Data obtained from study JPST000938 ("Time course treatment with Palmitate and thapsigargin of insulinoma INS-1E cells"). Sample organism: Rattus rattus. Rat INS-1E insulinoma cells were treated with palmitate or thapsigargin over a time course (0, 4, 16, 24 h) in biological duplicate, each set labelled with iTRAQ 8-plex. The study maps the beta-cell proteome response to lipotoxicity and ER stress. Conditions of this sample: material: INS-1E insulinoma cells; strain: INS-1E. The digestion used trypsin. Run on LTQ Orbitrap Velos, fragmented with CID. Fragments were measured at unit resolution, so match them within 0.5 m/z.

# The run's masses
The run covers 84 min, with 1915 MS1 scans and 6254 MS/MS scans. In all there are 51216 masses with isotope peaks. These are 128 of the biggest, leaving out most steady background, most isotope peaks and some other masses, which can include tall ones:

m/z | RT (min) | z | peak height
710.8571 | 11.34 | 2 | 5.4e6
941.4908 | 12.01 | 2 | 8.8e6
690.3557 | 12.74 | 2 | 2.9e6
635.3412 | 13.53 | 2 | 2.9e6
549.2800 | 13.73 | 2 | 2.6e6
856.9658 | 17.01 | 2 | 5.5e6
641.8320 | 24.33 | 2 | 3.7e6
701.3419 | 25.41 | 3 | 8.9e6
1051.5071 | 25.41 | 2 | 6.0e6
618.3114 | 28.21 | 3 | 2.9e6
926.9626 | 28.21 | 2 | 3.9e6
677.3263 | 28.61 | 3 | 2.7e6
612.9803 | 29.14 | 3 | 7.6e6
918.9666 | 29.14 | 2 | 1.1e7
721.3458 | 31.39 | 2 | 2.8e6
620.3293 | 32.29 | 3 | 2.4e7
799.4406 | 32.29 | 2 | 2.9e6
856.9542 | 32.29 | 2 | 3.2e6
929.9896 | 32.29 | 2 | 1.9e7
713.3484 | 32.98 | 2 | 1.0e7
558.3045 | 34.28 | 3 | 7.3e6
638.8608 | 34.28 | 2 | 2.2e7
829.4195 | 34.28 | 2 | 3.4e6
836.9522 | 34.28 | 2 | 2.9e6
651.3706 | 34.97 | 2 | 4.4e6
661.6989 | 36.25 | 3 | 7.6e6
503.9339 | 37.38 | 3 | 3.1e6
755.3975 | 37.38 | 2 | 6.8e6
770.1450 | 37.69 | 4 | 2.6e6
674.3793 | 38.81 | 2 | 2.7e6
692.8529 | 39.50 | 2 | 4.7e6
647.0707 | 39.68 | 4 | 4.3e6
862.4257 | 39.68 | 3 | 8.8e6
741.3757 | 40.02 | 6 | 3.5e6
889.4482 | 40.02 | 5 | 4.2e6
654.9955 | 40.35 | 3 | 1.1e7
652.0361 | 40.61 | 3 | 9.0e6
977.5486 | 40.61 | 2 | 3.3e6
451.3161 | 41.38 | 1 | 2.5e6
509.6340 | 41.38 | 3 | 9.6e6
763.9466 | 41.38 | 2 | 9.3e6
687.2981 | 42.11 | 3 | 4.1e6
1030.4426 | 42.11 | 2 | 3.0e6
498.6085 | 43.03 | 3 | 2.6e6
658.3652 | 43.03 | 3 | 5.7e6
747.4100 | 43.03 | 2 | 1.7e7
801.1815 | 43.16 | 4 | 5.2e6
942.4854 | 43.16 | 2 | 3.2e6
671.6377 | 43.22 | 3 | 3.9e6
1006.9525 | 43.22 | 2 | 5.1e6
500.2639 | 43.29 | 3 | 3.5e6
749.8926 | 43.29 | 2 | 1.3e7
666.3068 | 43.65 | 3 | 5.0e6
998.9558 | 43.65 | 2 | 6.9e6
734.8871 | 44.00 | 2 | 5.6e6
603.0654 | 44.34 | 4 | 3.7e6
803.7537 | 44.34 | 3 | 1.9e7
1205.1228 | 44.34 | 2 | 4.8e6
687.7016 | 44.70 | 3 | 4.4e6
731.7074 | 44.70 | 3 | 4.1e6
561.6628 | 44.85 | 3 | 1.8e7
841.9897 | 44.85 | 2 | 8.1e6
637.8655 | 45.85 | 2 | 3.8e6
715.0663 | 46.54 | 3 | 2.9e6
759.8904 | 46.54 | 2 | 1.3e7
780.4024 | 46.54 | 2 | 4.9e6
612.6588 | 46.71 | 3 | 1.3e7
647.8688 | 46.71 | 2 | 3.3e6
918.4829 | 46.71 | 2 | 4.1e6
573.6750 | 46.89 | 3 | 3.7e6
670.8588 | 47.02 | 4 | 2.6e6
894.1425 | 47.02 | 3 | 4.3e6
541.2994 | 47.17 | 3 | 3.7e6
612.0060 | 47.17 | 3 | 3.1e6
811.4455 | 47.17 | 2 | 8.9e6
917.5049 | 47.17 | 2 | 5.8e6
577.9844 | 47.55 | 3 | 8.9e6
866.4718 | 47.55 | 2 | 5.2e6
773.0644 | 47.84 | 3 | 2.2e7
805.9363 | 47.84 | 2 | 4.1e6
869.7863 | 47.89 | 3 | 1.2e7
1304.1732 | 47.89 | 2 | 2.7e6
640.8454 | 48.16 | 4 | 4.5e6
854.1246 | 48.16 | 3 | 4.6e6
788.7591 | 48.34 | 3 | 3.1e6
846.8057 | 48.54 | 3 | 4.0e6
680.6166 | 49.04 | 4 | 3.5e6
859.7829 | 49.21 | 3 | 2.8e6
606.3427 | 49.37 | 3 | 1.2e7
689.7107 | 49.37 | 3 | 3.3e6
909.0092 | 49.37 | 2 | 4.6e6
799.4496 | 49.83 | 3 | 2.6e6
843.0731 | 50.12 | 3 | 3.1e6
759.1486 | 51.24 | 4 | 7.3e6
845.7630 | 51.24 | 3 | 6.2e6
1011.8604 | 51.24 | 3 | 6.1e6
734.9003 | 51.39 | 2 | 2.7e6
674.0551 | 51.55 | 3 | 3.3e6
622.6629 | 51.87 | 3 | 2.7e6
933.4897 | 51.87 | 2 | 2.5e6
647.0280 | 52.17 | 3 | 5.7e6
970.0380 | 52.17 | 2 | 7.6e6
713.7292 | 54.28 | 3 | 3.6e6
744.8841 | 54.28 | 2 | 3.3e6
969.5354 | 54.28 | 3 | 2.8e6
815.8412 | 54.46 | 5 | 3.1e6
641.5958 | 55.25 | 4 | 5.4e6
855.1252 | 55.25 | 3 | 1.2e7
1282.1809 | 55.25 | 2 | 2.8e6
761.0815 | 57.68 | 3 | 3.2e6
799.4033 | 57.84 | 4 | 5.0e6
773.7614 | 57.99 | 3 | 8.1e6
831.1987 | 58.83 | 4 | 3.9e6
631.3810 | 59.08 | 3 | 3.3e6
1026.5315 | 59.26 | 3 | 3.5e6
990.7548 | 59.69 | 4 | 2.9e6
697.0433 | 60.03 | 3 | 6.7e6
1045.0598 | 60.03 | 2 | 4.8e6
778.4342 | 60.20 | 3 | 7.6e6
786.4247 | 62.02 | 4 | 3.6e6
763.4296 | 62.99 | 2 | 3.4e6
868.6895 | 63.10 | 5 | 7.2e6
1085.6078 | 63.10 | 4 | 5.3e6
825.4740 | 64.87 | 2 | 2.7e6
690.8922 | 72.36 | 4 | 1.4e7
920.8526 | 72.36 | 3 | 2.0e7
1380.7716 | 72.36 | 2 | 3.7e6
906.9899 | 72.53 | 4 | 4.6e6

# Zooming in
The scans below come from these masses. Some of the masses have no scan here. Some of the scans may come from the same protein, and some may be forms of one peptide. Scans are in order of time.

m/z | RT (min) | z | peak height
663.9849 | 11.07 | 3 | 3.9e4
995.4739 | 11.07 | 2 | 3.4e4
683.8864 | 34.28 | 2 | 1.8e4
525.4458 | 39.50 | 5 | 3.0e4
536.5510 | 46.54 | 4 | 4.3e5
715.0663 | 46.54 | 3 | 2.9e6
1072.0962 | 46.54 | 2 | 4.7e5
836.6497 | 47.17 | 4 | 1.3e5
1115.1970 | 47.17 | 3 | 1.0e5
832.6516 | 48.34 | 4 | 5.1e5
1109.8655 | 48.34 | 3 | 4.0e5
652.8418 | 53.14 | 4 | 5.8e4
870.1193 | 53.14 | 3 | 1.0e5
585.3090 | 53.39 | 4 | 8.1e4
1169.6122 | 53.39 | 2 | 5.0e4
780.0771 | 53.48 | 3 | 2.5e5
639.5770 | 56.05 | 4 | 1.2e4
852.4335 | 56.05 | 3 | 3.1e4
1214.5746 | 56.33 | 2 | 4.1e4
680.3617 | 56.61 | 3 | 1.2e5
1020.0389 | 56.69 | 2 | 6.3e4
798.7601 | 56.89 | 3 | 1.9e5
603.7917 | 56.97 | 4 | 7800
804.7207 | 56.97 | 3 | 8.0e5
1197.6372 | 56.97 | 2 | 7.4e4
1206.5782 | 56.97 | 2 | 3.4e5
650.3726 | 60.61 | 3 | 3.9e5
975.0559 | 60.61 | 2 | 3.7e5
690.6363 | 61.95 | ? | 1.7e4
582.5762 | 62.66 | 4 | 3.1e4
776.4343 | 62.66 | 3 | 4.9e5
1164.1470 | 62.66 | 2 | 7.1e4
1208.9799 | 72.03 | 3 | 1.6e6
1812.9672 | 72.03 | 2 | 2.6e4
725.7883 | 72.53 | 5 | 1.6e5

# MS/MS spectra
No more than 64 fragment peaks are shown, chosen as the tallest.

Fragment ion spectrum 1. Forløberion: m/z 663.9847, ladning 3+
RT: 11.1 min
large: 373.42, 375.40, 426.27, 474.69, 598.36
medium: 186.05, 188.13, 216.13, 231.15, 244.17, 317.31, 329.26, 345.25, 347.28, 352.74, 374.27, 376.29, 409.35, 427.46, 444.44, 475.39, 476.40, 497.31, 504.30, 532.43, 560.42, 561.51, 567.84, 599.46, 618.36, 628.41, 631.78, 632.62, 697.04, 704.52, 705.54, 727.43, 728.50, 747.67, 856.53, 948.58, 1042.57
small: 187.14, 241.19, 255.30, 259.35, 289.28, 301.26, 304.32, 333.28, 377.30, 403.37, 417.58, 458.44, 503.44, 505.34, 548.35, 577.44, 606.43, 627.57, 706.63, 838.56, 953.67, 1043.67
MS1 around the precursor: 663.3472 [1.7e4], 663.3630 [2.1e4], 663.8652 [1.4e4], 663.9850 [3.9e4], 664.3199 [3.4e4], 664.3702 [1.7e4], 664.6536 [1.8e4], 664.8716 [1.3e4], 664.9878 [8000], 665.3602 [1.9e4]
Call: [iTRAQ8plex]-RGADEDGEEETAPGPR (confidence 0.99)
From: Protein tweety homolog (Ttyh3, A0A0G2K0W3, Rattus norvegicus)
Peak identities: 426.27 = y4 | 598.36 = y6 | 474.69 = b6(2+) | 352.74 = b4(2+) | 727.43 = y7 | 329.26 = y3 | 1042.57 = y10 | 567.84 = b8(2+) | 704.52 = b4 | 856.53 = y8 | 497.31 = y5 | 632.62 = b9(2+) | 747.67 = b11(2+) | 728.50 = y7 isotope | 561.51 = a3 | 599.46 = y6 isotope | 697.04 = b10(2+) | 948.58 = b6 | 427.46 = y4 isotope | 1043.67 = y10 isotope | 417.58 = b5(2+) | 503.44 = b7(2+)

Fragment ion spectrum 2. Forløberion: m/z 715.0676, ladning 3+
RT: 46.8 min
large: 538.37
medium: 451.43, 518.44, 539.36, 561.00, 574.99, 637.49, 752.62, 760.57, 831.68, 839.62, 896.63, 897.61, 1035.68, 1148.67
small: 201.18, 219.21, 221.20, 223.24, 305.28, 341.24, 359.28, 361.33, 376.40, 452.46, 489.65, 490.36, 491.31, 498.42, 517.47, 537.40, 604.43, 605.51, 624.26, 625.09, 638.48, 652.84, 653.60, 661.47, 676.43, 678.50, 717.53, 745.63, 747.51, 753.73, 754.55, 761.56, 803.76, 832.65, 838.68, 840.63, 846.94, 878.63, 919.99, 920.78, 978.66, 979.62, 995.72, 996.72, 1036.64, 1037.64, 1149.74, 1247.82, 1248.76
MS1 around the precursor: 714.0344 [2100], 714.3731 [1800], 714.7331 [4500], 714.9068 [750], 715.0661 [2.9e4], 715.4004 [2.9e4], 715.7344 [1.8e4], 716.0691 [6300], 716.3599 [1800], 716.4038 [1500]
Call: [iTRAQ8plex]-ADIGVAM[Oxidation]GIVGSDVSK[iTRAQ8plex] (confidence 0.99)
From: Sodium/potassium-transporting ATPase subunit alpha-1 (Atp1a1, P06685, Rattus norvegicus)
Peak identities: 538.37 = y2 | 896.63 = y6 | 451.43 = y1 | 760.57 = b5 | 637.49 = y3 | 1035.68 = b8 | 752.62 = y4 | 1148.67 = b9 | 839.62 = y5 | 518.44 = b8(2+) | 897.61 = y6 isotope | 831.68 = b6 | 539.36 = y2 isotope | 604.43 = b3 | 995.72 = y7 | 753.73 = y4 isotope | 761.56 = b5 isotope | 1036.64 = b8 isotope | 1149.74 = b9 isotope | 1247.82 = b10 | 376.40 = b1 | 978.66 = b7 | 840.63 = y5 isotope | 452.46 = y1 isotope | 803.76 = b14(2+) | 491.31 = b2 | 638.48 = y3 isotope | 661.47 = b4 | 878.63 = y6-H2O | 996.72 = y7 isotope | 498.42 = y7(2+) | 832.65 = b6 isotope | 1248.76 = b10 isotope | 605.51 = b3 isotope | 979.62 = b7 isotope

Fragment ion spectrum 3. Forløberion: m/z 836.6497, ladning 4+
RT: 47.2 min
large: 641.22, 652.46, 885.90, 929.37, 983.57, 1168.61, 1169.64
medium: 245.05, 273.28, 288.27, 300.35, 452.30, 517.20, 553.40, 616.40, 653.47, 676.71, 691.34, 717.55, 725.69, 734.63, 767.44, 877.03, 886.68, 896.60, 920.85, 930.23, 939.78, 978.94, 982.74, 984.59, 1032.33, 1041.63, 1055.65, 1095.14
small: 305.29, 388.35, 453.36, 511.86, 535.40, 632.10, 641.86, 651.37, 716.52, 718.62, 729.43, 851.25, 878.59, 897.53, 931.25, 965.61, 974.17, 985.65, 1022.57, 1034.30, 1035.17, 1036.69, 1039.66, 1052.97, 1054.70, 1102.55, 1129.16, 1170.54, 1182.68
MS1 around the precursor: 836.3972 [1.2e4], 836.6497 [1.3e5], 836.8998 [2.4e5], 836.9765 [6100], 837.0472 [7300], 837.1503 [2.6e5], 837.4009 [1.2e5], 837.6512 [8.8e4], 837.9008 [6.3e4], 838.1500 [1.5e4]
Call: [iTRAQ8plex]-M[Oxidation]TVDESGQLVSC[Carbamidomethyl]SM[Dioxidation]DDTVRYTNLTLR (confidence 0.85) / anything else (confidence 0.15)
From: WD repeat-containing protein 1 (Wdr1, Q5RKI0, Rattus norvegicus)
Peak identities: 1168.61 = b8 | 983.57 = b6 | 652.46 = b3 | 1169.64 = b8 isotope | 896.60 = b5 | 982.74 = y16(2+) | 1032.33 = y17(2+) | 452.30 = b1 | 939.78 = b14(2+) | 984.59 = b6 isotope | 717.55 = y6 | 767.44 = b4 | 616.40 = y5 | 553.40 = b2 | 653.47 = b3 isotope | 288.27 = y2 | 897.53 = b5 isotope | 878.59 = b5-H2O | 718.62 = y6 isotope | 1022.57 = b7-H2O | 535.40 = b2-H2O | 1036.69 = y8 | 453.36 = b1 isotope | 1054.70 = b16(2+)

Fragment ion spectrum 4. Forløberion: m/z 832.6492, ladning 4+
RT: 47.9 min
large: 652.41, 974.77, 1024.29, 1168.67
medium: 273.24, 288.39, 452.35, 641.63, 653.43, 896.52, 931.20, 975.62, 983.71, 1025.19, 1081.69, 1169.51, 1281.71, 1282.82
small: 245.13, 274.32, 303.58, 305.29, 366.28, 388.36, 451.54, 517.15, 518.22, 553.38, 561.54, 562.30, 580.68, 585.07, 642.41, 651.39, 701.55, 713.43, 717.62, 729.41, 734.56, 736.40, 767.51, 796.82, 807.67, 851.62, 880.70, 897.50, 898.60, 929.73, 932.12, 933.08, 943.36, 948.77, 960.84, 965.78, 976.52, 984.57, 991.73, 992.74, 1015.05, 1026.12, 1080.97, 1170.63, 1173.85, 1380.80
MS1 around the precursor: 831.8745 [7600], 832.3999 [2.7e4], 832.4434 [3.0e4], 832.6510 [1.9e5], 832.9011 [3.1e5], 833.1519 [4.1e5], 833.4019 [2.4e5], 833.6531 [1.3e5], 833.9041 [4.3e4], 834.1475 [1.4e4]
Against scan 3, the neutral mass is about 16.00 Da lighter. Shared peaks include that scan's b2, b3, b4, b5, b6, b8, y2 and y6. Moved by the same mass, divided by the ion's charge: scan 3's y16(2+) to 974.77, y17(2+) to 1024.29.
Call: [iTRAQ8plex]-M[Oxidation]TVDESGQLVSC[Carbamidomethyl]SM[Oxidation]DDTVRYTNLTLR (confidence 0.99)
From: WD repeat-containing protein 1 (Wdr1, Q5RKI0, Rattus norvegicus)
Peak identities: 974.77 = y16(2+) | 1024.29 = y17(2+) | 1168.67 = b8 | 652.41 = b3 | 931.20 = y15(2+) | 452.35 = b1 | 641.63 = b9(2+) | 896.52 = b5 | 1169.51 = b8 isotope | 653.43 = b3 isotope | 983.71 = b6 | 1282.82 = b9 isotope | 1281.71 = b9 | 288.39 = y2 | 767.51 = b4 | 1015.05 = y17-H2O(2+) | 1380.80 = b10 | 965.78 = y16-H2O(2+) | 1080.97 = y18(2+) | 717.62 = y6 | 553.38 = b2 | 984.57 = b6 isotope | 807.67 = y13(2+) | 880.70 = y7 | 897.50 = b5 isotope

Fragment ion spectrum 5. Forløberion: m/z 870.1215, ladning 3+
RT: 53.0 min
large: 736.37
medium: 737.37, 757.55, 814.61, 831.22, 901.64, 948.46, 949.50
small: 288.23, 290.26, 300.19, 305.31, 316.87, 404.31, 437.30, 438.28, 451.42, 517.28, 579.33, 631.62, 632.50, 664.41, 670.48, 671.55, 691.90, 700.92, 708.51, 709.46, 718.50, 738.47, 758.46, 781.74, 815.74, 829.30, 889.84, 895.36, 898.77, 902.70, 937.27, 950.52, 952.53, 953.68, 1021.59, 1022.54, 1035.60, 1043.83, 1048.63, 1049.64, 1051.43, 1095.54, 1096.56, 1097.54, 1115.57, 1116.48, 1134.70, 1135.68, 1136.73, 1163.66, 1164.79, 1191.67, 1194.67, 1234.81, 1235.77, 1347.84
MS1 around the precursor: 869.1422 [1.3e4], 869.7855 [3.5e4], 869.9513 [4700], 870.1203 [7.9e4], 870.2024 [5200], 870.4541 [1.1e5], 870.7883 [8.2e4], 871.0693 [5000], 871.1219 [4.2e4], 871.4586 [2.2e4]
Call: [iTRAQ8plex]-K[iTRAQ8plex]DGLSYQIFPDPSDFDR (confidence 0.99)
From: Protein LBH (Lbh, A0ABK0LJW8, Rattus norvegicus)
Peak identities: 736.37 = y6 | 737.37 = y6 isotope | 948.46 = y8 | 949.50 = y8 isotope | 757.55 = b8(2+) | 831.22 = b9(2+) | 1095.54 = y9 | 700.92 = b7(2+) | 437.30 = y3 | 1022.54 = b4 | 937.27 = b11(2+) | 290.26 = y2

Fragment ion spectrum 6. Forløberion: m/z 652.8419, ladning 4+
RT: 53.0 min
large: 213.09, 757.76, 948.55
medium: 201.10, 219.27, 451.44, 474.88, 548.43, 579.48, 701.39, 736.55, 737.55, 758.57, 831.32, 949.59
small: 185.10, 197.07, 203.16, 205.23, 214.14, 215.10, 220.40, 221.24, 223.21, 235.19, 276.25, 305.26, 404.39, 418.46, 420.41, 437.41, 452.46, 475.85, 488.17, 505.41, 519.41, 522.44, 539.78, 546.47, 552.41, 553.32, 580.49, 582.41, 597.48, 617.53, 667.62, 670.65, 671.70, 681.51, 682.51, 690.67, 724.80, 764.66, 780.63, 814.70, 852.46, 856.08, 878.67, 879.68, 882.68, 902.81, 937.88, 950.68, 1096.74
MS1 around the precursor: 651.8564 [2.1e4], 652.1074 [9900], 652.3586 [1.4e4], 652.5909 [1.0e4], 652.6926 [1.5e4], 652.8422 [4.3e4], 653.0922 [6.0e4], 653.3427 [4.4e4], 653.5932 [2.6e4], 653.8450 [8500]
The same neutral mass as scan 5, at another charge and at about the same time. Shared peaks include scan 5's b7(2+), b8(2+), b9(2+), y3, y6 and y8.
Call: [iTRAQ8plex]-K[iTRAQ8plex]DGLSYQIFPDPSDFDR (confidence 0.99)
From: Protein LBH (Lbh, A0ABK0LJW8, Rattus norvegicus)
Peak identities: 948.55 = y8 | 757.76 = b8(2+) | 949.59 = y8 isotope | 736.55 = y6 | 831.32 = b9(2+) | 219.27 = y3(2+) | 701.39 = b7(2+) | 474.88 = y8(2+) | 548.43 = y9(2+) | 552.41 = y4 | 437.41 = y3 | 420.41 = y3-NH3

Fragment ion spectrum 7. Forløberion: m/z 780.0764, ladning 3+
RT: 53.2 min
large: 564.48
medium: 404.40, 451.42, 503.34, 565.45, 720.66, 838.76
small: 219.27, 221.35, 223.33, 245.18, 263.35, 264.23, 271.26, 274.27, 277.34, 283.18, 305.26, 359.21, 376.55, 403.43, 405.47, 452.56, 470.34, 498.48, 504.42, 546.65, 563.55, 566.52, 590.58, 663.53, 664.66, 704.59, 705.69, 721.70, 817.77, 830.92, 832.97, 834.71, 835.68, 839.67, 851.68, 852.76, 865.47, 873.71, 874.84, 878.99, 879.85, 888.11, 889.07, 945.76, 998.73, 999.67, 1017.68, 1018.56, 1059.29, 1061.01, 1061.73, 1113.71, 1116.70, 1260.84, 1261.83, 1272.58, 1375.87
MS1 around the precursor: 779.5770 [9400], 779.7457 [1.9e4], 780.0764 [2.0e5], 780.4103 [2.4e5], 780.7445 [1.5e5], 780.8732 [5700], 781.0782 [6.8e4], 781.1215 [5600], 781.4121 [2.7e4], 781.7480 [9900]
Call: [iTRAQ8plex]-VVSNFM[Oxidation]DFDENGVLK[iTRAQ8plex] (confidence 0.99)
From: 5'-nucleotidase (Nt5c3a, A6K120, Rattus norvegicus)
Peak identities: 564.48 = y2 | 451.42 = y1 | 503.34 = b2 | 838.76 = b12(2+) | 565.45 = y2 isotope | 720.66 = y4 | 404.40 = b1 | 834.71 = y5 | 663.53 = y3 | 1260.84 = b8 | 998.73 = b6 | 1261.83 = b8 isotope | 721.70 = y4 isotope | 504.42 = b2 isotope | 851.68 = b5 | 704.59 = b4 | 945.76 = y6-H2O | 888.11 = b13(2+) | 835.68 = y5 isotope | 1061.73 = y7-NH3 | 452.56 = y1 isotope | 664.66 = y3 isotope | 1113.71 = b7 | 999.67 = b6 isotope | 405.47 = b1 isotope | 705.69 = b4 isotope | 590.58 = b3 | 852.76 = b5 isotope | 1375.87 = b9

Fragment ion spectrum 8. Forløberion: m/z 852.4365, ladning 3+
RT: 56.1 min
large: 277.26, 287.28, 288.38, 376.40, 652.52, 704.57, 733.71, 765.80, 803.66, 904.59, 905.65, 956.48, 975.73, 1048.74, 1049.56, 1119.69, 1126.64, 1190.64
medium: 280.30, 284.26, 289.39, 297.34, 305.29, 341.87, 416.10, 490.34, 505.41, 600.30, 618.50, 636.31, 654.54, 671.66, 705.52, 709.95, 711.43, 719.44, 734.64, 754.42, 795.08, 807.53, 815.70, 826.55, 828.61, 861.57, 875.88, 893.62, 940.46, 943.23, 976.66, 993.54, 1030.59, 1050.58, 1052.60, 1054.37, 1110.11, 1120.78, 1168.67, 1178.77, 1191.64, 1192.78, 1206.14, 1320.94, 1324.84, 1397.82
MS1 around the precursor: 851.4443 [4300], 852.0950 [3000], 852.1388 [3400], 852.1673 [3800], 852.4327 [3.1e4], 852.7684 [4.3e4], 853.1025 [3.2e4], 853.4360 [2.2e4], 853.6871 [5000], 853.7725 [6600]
Call: [iTRAQ8plex]-AEIDRAFEEAAGSAETLSVER (confidence 0.99)
From: 1-phosphatidylinositol 4,5-bisphosphate phosphodiesterase delta-1 (Plcd1, P10688, Rattus norvegicus)
Peak identities: 1119.69 = y11 | 704.57 = y6 | 904.59 = y8 | 1048.74 = y10 | 1190.64 = y12 | 1049.56 = y10 isotope | 1126.64 = b19(2+) | 905.65 = y8 isotope | 376.40 = b1 | 1191.64 = y12 isotope | 754.42 = b11(2+) | 618.50 = b3 | 826.55 = b13(2+) | 705.52 = y6 isotope | 1120.78 = y11 isotope | 861.57 = a5 or b14(2+) | 505.41 = b2 | 490.34 = y4 | 709.95 = b10-H2O(2+)

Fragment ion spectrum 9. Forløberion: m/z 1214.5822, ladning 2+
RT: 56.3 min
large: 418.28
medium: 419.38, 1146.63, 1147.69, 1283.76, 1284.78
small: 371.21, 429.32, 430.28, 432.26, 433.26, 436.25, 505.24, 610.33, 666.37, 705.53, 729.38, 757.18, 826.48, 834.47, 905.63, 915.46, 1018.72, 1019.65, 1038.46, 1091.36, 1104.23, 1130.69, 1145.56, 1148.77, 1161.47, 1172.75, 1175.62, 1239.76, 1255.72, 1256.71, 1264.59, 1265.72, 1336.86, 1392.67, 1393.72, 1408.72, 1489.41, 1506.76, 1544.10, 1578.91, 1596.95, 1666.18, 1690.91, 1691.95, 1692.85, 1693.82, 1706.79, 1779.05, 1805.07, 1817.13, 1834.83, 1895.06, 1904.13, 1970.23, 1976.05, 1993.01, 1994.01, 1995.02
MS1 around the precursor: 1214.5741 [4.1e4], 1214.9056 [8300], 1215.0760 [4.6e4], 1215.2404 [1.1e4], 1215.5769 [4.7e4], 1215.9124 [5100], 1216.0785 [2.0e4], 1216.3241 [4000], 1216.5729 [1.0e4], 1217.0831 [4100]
Call: [iTRAQ8plex]-ISAEEALQHPYFSDFC[Carbamidomethyl]PP[Oxidation] (confidence 0.25) / [iTRAQ8plex]-ISAEEALQHPYFSDFC[Carbamidomethyl]P[Oxidation]P (confidence 0.10) / anything else (confidence 0.65)
The doubt is over which residue is modified.
From: Cyclin-dependent kinase 5 (Cdk5, Q03114, Rattus norvegicus), if the peptide is right
Peak identities under the best match: 418.28 = b1 | 1146.63 = b8 | 1283.76 = b9 | 1147.69 = b8 isotope | 1284.78 = b9 isotope | 419.38 = b1 isotope | 1145.56 = y9 | 1018.72 = b7 | 905.63 = b6 | 1994.01 = y17-NH3 | 1544.10 = b11 | 1691.95 = b12 isotope | 1993.01 = y17-H2O | 705.53 = b4 | 834.47 = b5 | 1265.72 = b9-H2O | 1690.91 = b12 | 505.24 = b2 | 1019.65 = b7 isotope | 1264.59 = y10-H2O | 1506.76 = y12-NH3 | 1393.72 = y11-NH3 | 1834.83 = y15-H2O | 1255.72 = a9 | 1392.67 = y11-H2O | 1706.79 = y14-NH3 | 1995.02 = y17-NH3 isotope | 371.21 = y3-H2O

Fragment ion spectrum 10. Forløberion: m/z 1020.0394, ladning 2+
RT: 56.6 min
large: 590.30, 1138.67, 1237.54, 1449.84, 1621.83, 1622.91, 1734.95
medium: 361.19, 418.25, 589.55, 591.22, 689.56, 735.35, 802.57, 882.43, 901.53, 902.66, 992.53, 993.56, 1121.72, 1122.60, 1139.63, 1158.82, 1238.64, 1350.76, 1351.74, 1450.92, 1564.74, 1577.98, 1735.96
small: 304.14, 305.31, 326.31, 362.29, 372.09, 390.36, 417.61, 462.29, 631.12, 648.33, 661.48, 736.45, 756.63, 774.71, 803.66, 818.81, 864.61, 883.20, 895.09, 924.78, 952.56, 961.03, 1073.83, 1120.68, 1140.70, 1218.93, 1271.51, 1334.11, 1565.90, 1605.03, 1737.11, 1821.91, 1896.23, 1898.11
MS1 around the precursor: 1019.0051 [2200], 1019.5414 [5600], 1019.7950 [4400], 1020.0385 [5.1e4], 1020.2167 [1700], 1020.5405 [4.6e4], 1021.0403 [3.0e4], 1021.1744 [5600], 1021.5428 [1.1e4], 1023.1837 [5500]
Call: [iTRAQ8plex]-IGDVLVQQFSGETGER (confidence 0.99)
From: Rho/Rac guanine nucleotide exchange factor 18 (Arhgef18, A0A8I5ZLL3, Rattus norvegicus)
Peak identities: 1449.84 = y13 | 590.30 = b3 | 1622.91 = y15 isotope | 1138.67 = y10 | 1621.83 = y15 | 1237.54 = y11 | 802.57 = b5 | 1450.92 = y13 isotope | 1350.76 = y12 | 901.53 = b6 | 1238.64 = y11 isotope | 1139.63 = y10 isotope | 418.25 = b1 | 361.19 = y3 | 735.35 = y7 | 1577.98 = b12 | 882.43 = y8 | 993.56 = y9-NH3 | 992.53 = y9-H2O | 1351.74 = y12 isotope | 689.56 = b4 | 1564.74 = y14 | 661.48 = a4 | 390.36 = a1 | 1565.90 = y14 isotope | 462.29 = y4 | 1120.68 = y10-H2O | 803.66 = b5 isotope | 648.33 = y6 | 304.14 = y2 | 362.29 = y3 isotope | 736.45 = y7 isotope | 1605.03 = y15-NH3 | 774.71 = a5

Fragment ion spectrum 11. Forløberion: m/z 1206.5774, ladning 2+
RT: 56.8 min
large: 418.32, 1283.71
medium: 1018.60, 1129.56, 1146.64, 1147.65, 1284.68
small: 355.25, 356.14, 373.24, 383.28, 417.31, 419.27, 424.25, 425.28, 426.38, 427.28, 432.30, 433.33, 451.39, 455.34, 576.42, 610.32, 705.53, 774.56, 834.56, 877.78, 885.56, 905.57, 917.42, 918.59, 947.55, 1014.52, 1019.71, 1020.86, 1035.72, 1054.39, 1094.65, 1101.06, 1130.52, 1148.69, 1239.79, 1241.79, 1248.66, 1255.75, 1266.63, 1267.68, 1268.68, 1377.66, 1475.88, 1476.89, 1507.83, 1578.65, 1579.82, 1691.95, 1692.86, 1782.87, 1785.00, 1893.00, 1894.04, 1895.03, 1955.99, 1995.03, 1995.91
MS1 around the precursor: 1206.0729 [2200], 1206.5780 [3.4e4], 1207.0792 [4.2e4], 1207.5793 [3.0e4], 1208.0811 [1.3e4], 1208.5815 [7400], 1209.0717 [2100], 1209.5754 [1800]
Call: [iTRAQ8plex]-ISAEEALQHPYFSDFC[Carbamidomethyl]PP (confidence 0.99)
From: Cyclin-dependent kinase 5 (Cdk5, Q03114, Rattus norvegicus)
Peak identities: 418.32 = b1 | 1283.71 = b9 | 1146.64 = b8 | 1284.68 = b9 isotope | 1147.65 = b8 isotope | 1018.60 = b7 | 1129.56 = y9 | 419.27 = b1 isotope | 905.57 = b6 | 1266.63 = y10 | 1995.91 = y17 isotope | 1255.75 = a9 | 1248.66 = y10-H2O | 1995.03 = y17 | 1507.83 = y12 | 1130.52 = y9 isotope | 705.53 = b4 | 1894.04 = b14 isotope | 355.25 = y3-H2O | 1267.68 = y10 isotope | 1893.00 = b14 | 834.56 = b5 | 1377.66 = y11-NH3 | 576.42 = b3 | 1578.65 = y13 | 1014.52 = y8-H2O | 1019.71 = b7 isotope | 373.24 = y3

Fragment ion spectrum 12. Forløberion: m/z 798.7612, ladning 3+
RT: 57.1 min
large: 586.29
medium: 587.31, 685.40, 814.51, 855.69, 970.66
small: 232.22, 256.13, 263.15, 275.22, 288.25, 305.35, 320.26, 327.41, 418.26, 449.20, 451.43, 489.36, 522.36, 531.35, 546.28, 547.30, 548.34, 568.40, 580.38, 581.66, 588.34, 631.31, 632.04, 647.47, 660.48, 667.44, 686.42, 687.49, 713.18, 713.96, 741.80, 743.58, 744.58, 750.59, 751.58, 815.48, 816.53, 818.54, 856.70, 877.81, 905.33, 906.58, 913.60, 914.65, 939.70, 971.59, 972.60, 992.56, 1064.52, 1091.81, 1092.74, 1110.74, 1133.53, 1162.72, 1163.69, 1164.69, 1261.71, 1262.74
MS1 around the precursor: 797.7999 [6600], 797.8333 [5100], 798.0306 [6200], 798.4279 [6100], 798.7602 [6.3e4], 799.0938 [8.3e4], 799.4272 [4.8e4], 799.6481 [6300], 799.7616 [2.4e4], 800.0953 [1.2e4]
Call: [iTRAQ8plex]-LLQM[Oxidation]ADVAVYGVEVPGAEGR (confidence 0.99)
From: Arachidonate--CoA ligase (Slc27a4, A6JTS4, Rattus norvegicus)
Peak identities: 586.29 = y6 | 685.40 = y7 | 587.31 = y6 isotope | 970.66 = y10 | 814.51 = y8 | 855.69 = b13(2+) | 686.42 = y7 isotope | 905.33 = b14(2+) | 971.59 = y10 isotope | 815.48 = y8 isotope | 1162.72 = b8 | 232.22 = y2 | 1261.71 = b9 | 741.80 = b11(2+) | 631.31 = b9(2+) or a3 | 913.60 = y9 | 1133.53 = y11 | 1091.81 = b7 | 914.65 = y9 isotope | 1262.74 = b9 isotope | 992.56 = b6 | 713.18 = b10(2+) | 568.40 = y6-H2O | 667.44 = y7-H2O | 1092.74 = b7 isotope | 1163.69 = b8 isotope | 531.35 = b2 | 1110.74 = b19(2+) | 489.36 = y5 | 418.26 = b1

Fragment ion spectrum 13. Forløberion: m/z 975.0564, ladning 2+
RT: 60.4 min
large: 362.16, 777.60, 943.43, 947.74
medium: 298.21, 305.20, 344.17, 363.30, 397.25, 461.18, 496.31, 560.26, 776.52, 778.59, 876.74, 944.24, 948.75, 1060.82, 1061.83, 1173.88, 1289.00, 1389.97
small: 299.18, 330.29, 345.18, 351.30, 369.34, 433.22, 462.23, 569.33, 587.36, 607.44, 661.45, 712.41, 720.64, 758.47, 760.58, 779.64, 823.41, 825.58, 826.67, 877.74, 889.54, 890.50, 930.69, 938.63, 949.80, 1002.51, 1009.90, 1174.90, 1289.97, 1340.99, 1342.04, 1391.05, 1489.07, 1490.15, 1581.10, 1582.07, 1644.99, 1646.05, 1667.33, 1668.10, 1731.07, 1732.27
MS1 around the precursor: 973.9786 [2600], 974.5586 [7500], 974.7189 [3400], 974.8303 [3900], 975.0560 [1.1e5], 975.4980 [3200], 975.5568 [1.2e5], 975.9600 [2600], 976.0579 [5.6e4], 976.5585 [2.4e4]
Call: [Acetyl]-M[Oxidation]DGVVTDLIAVGLK[iTRAQ8plex]R (confidence 0.99)
From: Polypyrimidine tract-binding protein 3 (Rod1, A6KDW5, Rattus norvegicus)
Peak identities: 947.74 = y6 | 777.60 = y4 | 362.16 = b3 | 876.74 = y5 | 461.18 = b4 | 1060.82 = y7 | 948.75 = y6 isotope | 1389.97 = y10 | 778.59 = y4 isotope | 344.17 = b3-H2O | 560.26 = b5 | 1289.00 = y9 | 1173.88 = y8 | 363.30 = b3 isotope | 305.20 = b2 | 1061.83 = y7 isotope | 776.52 = b7 | 1391.05 = y10 isotope | 1289.97 = y9 isotope | 1174.90 = y8 isotope | 607.44 = y2 | 823.41 = y13(2+) | 587.36 = y8(2+) | 1489.07 = y11 | 889.54 = b8 | 1490.15 = y11 isotope | 433.22 = a4 | 720.64 = y3 | 877.74 = y5 isotope | 760.58 = y4-NH3 | 1644.99 = y13 | 462.23 = b4 isotope | 758.47 = b7-H2O | 890.50 = b8 isotope | 1002.51 = b9 | 661.45 = b6 | 930.69 = y6-NH3

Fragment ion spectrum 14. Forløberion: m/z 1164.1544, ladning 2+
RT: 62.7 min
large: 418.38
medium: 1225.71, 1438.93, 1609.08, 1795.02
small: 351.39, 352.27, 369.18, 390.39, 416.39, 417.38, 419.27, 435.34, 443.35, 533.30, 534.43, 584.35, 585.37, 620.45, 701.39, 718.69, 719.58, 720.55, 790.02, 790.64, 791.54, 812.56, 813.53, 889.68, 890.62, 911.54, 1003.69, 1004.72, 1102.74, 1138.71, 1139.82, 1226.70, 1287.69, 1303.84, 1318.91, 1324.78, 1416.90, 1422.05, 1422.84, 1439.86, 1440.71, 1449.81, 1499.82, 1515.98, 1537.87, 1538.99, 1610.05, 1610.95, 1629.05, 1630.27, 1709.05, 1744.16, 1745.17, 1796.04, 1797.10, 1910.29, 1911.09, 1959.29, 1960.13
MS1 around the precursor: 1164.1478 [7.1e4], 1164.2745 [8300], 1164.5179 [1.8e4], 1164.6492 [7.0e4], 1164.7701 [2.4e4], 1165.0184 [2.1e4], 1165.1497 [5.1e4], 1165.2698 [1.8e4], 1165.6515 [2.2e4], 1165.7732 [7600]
Call: [iTRAQ8plex]-IDSVAVNVSNLVLDSQPPR (confidence 0.90)
From: ubiquitinyl hydrolase 1 (Otud6b, A0A1W2Q6D9, Rattus norvegicus)
Peak identities: 418.38 = b1 | 1438.93 = y13 | 1609.08 = y15 | 1795.02 = y17 | 1225.71 = y11 | 533.30 = b2 | 1439.86 = y13 isotope | 1796.04 = y17 isotope | 584.35 = y5 | 1610.05 = y15 isotope | 790.64 = b5 | 419.27 = b1 isotope | 1911.09 = y18 isotope | 1538.99 = y14 isotope | 1537.87 = y14 | 1003.69 = b7 | 889.68 = b6 | 1910.29 = y18 | 701.39 = b4-H2O | 369.18 = y3 | 352.27 = y3-NH3 | 1744.16 = b14 | 1745.17 = b14 isotope | 620.45 = b3 | 1959.29 = b16 | 1324.78 = y12 | 719.58 = b4 | 1226.70 = y11 isotope | 1102.74 = b8 | 585.37 = y5 isotope | 1004.72 = b7 isotope | 1515.98 = b12 | 1416.90 = b11 | 1303.84 = b10 | 1629.05 = b13 | 791.54 = b5 isotope | 911.54 = y8 | 390.39 = a1 | 351.39 = y3-H2O | 1960.13 = b16 isotope | 890.62 = b6 isotope | 720.55 = b4 isotope | 534.43 = b2 isotope | 812.56 = y7 | 1138.71 = y10

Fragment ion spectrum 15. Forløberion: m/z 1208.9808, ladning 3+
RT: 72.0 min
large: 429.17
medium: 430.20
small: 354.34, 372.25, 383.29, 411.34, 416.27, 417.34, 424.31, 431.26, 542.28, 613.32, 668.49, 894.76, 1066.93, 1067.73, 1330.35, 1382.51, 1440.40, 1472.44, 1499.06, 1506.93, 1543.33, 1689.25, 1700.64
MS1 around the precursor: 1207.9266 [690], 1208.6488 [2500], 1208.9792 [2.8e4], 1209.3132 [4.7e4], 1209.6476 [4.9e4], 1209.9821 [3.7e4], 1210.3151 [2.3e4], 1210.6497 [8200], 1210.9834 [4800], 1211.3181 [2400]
Call: [Acetyl]-AEEGIAAGGVM[Oxidation]DVNTALQEVLK[iTRAQ8plex]TALIHDGLAR (confidence 0.90)
From: Small ribosomal subunit protein eS12 (Rps12, P63324, Rattus norvegicus)
Peak identities: 429.17 = b4 | 430.20 = b4 isotope | 416.27 = y4 | 613.32 = b6 | 542.28 = b5 | 372.25 = b3 | 411.34 = b4-H2O | 1067.73 = y17-H2O(2+) | 1066.93 = y10 | 354.34 = b3-H2O | 668.49 = y6 | 1499.06 = y11

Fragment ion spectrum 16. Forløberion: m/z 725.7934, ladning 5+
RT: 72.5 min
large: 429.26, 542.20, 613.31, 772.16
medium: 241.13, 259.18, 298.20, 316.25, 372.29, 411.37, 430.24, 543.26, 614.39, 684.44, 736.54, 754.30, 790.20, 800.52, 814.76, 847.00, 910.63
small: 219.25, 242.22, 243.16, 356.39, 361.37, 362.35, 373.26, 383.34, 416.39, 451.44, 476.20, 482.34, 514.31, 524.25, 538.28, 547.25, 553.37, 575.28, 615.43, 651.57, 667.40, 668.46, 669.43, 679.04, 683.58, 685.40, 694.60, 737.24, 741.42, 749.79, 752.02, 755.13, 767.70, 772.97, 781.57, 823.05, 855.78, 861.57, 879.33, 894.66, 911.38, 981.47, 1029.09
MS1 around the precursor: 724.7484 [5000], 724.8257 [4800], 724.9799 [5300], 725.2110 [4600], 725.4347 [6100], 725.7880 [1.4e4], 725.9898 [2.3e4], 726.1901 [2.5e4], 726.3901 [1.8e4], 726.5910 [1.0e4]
The same neutral mass as scan 15, at another charge. Recurring here: scan 15's b3, b4, b5, b6, y4 and y6.
Call: [Acetyl]-AEEGIAAGGVM[Oxidation]DVNTALQEVLK[iTRAQ8plex]TALIHDGLAR (confidence 0.90)
From: Small ribosomal subunit protein eS12 (Rps12, P63324, Rattus norvegicus)
Peak identities: 429.26 = b4 | 613.31 = b6 | 542.20 = b5 | 790.20 = y19(3+) | 910.63 = y22(3+) | 372.29 = b3 | 684.44 = b7 | 614.39 = b6 isotope | 430.24 = b4 isotope | 543.26 = b5 isotope | 685.40 = b7 isotope | 668.46 = y6 | 243.16 = b2 | 861.57 = y21(3+) | 741.42 = b8 | 416.39 = y4 | 373.26 = b3 isotope | 894.66 = y8 | 524.25 = b5-H2O | 781.57 = y7 | 669.43 = y6 isotope

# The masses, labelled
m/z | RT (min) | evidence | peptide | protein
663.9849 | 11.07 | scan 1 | [iTRAQ8plex]-RGADEDGEEETAPGPR | Ttyh3
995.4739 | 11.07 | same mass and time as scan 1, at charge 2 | [iTRAQ8plex]-RGADEDGEEETAPGPR | Ttyh3
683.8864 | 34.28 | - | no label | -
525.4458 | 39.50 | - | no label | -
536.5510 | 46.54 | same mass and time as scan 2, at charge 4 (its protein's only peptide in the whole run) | [iTRAQ8plex]-ADIGVAM[Oxidation]GIVGSDVSK[iTRAQ8plex] | Atp1a1 (rests on one peptide)
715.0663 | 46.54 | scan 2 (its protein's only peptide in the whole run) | [iTRAQ8plex]-ADIGVAM[Oxidation]GIVGSDVSK[iTRAQ8plex] | Atp1a1 (rests on one peptide)
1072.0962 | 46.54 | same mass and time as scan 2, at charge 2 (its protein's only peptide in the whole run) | [iTRAQ8plex]-ADIGVAM[Oxidation]GIVGSDVSK[iTRAQ8plex] | Atp1a1 (rests on one peptide)
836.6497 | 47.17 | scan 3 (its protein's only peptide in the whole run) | [iTRAQ8plex]-M[Oxidation]TVDESGQLVSC[Carbamidomethyl]SM[Dioxidation]DDTVRYTNLTLR | Wdr1 (rests on one peptide)
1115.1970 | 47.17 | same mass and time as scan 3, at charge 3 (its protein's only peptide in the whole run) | [iTRAQ8plex]-M[Oxidation]TVDESGQLVSC[Carbamidomethyl]SM[Dioxidation]DDTVRYTNLTLR | Wdr1 (rests on one peptide)
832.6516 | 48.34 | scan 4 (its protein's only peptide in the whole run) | [iTRAQ8plex]-M[Oxidation]TVDESGQLVSC[Carbamidomethyl]SM[Oxidation]DDTVRYTNLTLR | Wdr1 (rests on one peptide)
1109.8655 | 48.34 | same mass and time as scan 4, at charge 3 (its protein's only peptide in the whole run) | [iTRAQ8plex]-M[Oxidation]TVDESGQLVSC[Carbamidomethyl]SM[Oxidation]DDTVRYTNLTLR | Wdr1 (rests on one peptide)
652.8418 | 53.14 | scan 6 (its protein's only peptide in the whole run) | [iTRAQ8plex]-K[iTRAQ8plex]DGLSYQIFPDPSDFDR | Lbh (rests on one peptide)
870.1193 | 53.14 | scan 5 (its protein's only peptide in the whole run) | [iTRAQ8plex]-K[iTRAQ8plex]DGLSYQIFPDPSDFDR | Lbh (rests on one peptide)
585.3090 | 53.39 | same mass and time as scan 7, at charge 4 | [iTRAQ8plex]-VVSNFM[Oxidation]DFDENGVLK[iTRAQ8plex] | Nt5c3a
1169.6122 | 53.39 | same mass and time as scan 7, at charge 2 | [iTRAQ8plex]-VVSNFM[Oxidation]DFDENGVLK[iTRAQ8plex] | Nt5c3a
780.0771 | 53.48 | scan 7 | [iTRAQ8plex]-VVSNFM[Oxidation]DFDENGVLK[iTRAQ8plex] | Nt5c3a
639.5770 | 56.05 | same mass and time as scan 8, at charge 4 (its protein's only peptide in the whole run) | [iTRAQ8plex]-AEIDRAFEEAAGSAETLSVER | Plcd1 (rests on one peptide)
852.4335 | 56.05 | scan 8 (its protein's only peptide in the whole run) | [iTRAQ8plex]-AEIDRAFEEAAGSAETLSVER | Plcd1 (rests on one peptide)
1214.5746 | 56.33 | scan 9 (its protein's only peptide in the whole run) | [iTRAQ8plex]-ISAEEALQHPYFSDFC[Carbamidomethyl]PP[Oxidation] (only a guess) | Cdk5, if the peptide is right (rests on one peptide)
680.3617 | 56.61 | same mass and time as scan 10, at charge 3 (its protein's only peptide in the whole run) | [iTRAQ8plex]-IGDVLVQQFSGETGER | Arhgef18 (rests on one peptide)
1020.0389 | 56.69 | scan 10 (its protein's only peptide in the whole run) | [iTRAQ8plex]-IGDVLVQQFSGETGER | Arhgef18 (rests on one peptide)
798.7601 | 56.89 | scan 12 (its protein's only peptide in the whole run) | [iTRAQ8plex]-LLQM[Oxidation]ADVAVYGVEVPGAEGR | Slc27a4 (rests on one peptide)
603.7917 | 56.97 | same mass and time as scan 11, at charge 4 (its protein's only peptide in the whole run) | [iTRAQ8plex]-ISAEEALQHPYFSDFC[Carbamidomethyl]PP | Cdk5 (rests on one peptide)
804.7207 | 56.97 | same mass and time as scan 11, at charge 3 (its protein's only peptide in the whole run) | [iTRAQ8plex]-ISAEEALQHPYFSDFC[Carbamidomethyl]PP | Cdk5 (rests on one peptide)
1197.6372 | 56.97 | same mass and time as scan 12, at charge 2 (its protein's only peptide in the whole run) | [iTRAQ8plex]-LLQM[Oxidation]ADVAVYGVEVPGAEGR | Slc27a4 (rests on one peptide)
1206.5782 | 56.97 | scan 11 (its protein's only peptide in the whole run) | [iTRAQ8plex]-ISAEEALQHPYFSDFC[Carbamidomethyl]PP | Cdk5 (rests on one peptide)
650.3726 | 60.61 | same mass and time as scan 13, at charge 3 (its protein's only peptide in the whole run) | [Acetyl]-M[Oxidation]DGVVTDLIAVGLK[iTRAQ8plex]R | Rod1 (rests on one peptide)
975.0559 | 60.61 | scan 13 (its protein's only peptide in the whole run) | [Acetyl]-M[Oxidation]DGVVTDLIAVGLK[iTRAQ8plex]R | Rod1 (rests on one peptide)
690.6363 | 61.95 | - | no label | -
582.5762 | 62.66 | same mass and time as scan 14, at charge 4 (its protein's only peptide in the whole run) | [iTRAQ8plex]-IDSVAVNVSNLVLDSQPPR | Otud6b (rests on one peptide)
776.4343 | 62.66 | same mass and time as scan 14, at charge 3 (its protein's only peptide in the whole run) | [iTRAQ8plex]-IDSVAVNVSNLVLDSQPPR | Otud6b (rests on one peptide)
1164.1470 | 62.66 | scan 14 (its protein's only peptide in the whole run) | [iTRAQ8plex]-IDSVAVNVSNLVLDSQPPR | Otud6b (rests on one peptide)
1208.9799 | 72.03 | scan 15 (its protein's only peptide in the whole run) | [Acetyl]-AEEGIAAGGVM[Oxidation]DVNTALQEVLK[iTRAQ8plex]TALIHDGLAR | Rps12 (rests on one peptide)
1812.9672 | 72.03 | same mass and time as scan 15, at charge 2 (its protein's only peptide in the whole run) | [Acetyl]-AEEGIAAGGVM[Oxidation]DVNTALQEVLK[iTRAQ8plex]TALIHDGLAR | Rps12 (rests on one peptide)
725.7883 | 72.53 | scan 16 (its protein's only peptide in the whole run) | [Acetyl]-AEEGIAAGGVM[Oxidation]DVNTALQEVLK[iTRAQ8plex]TALIHDGLAR | Rps12 (rests on one peptide)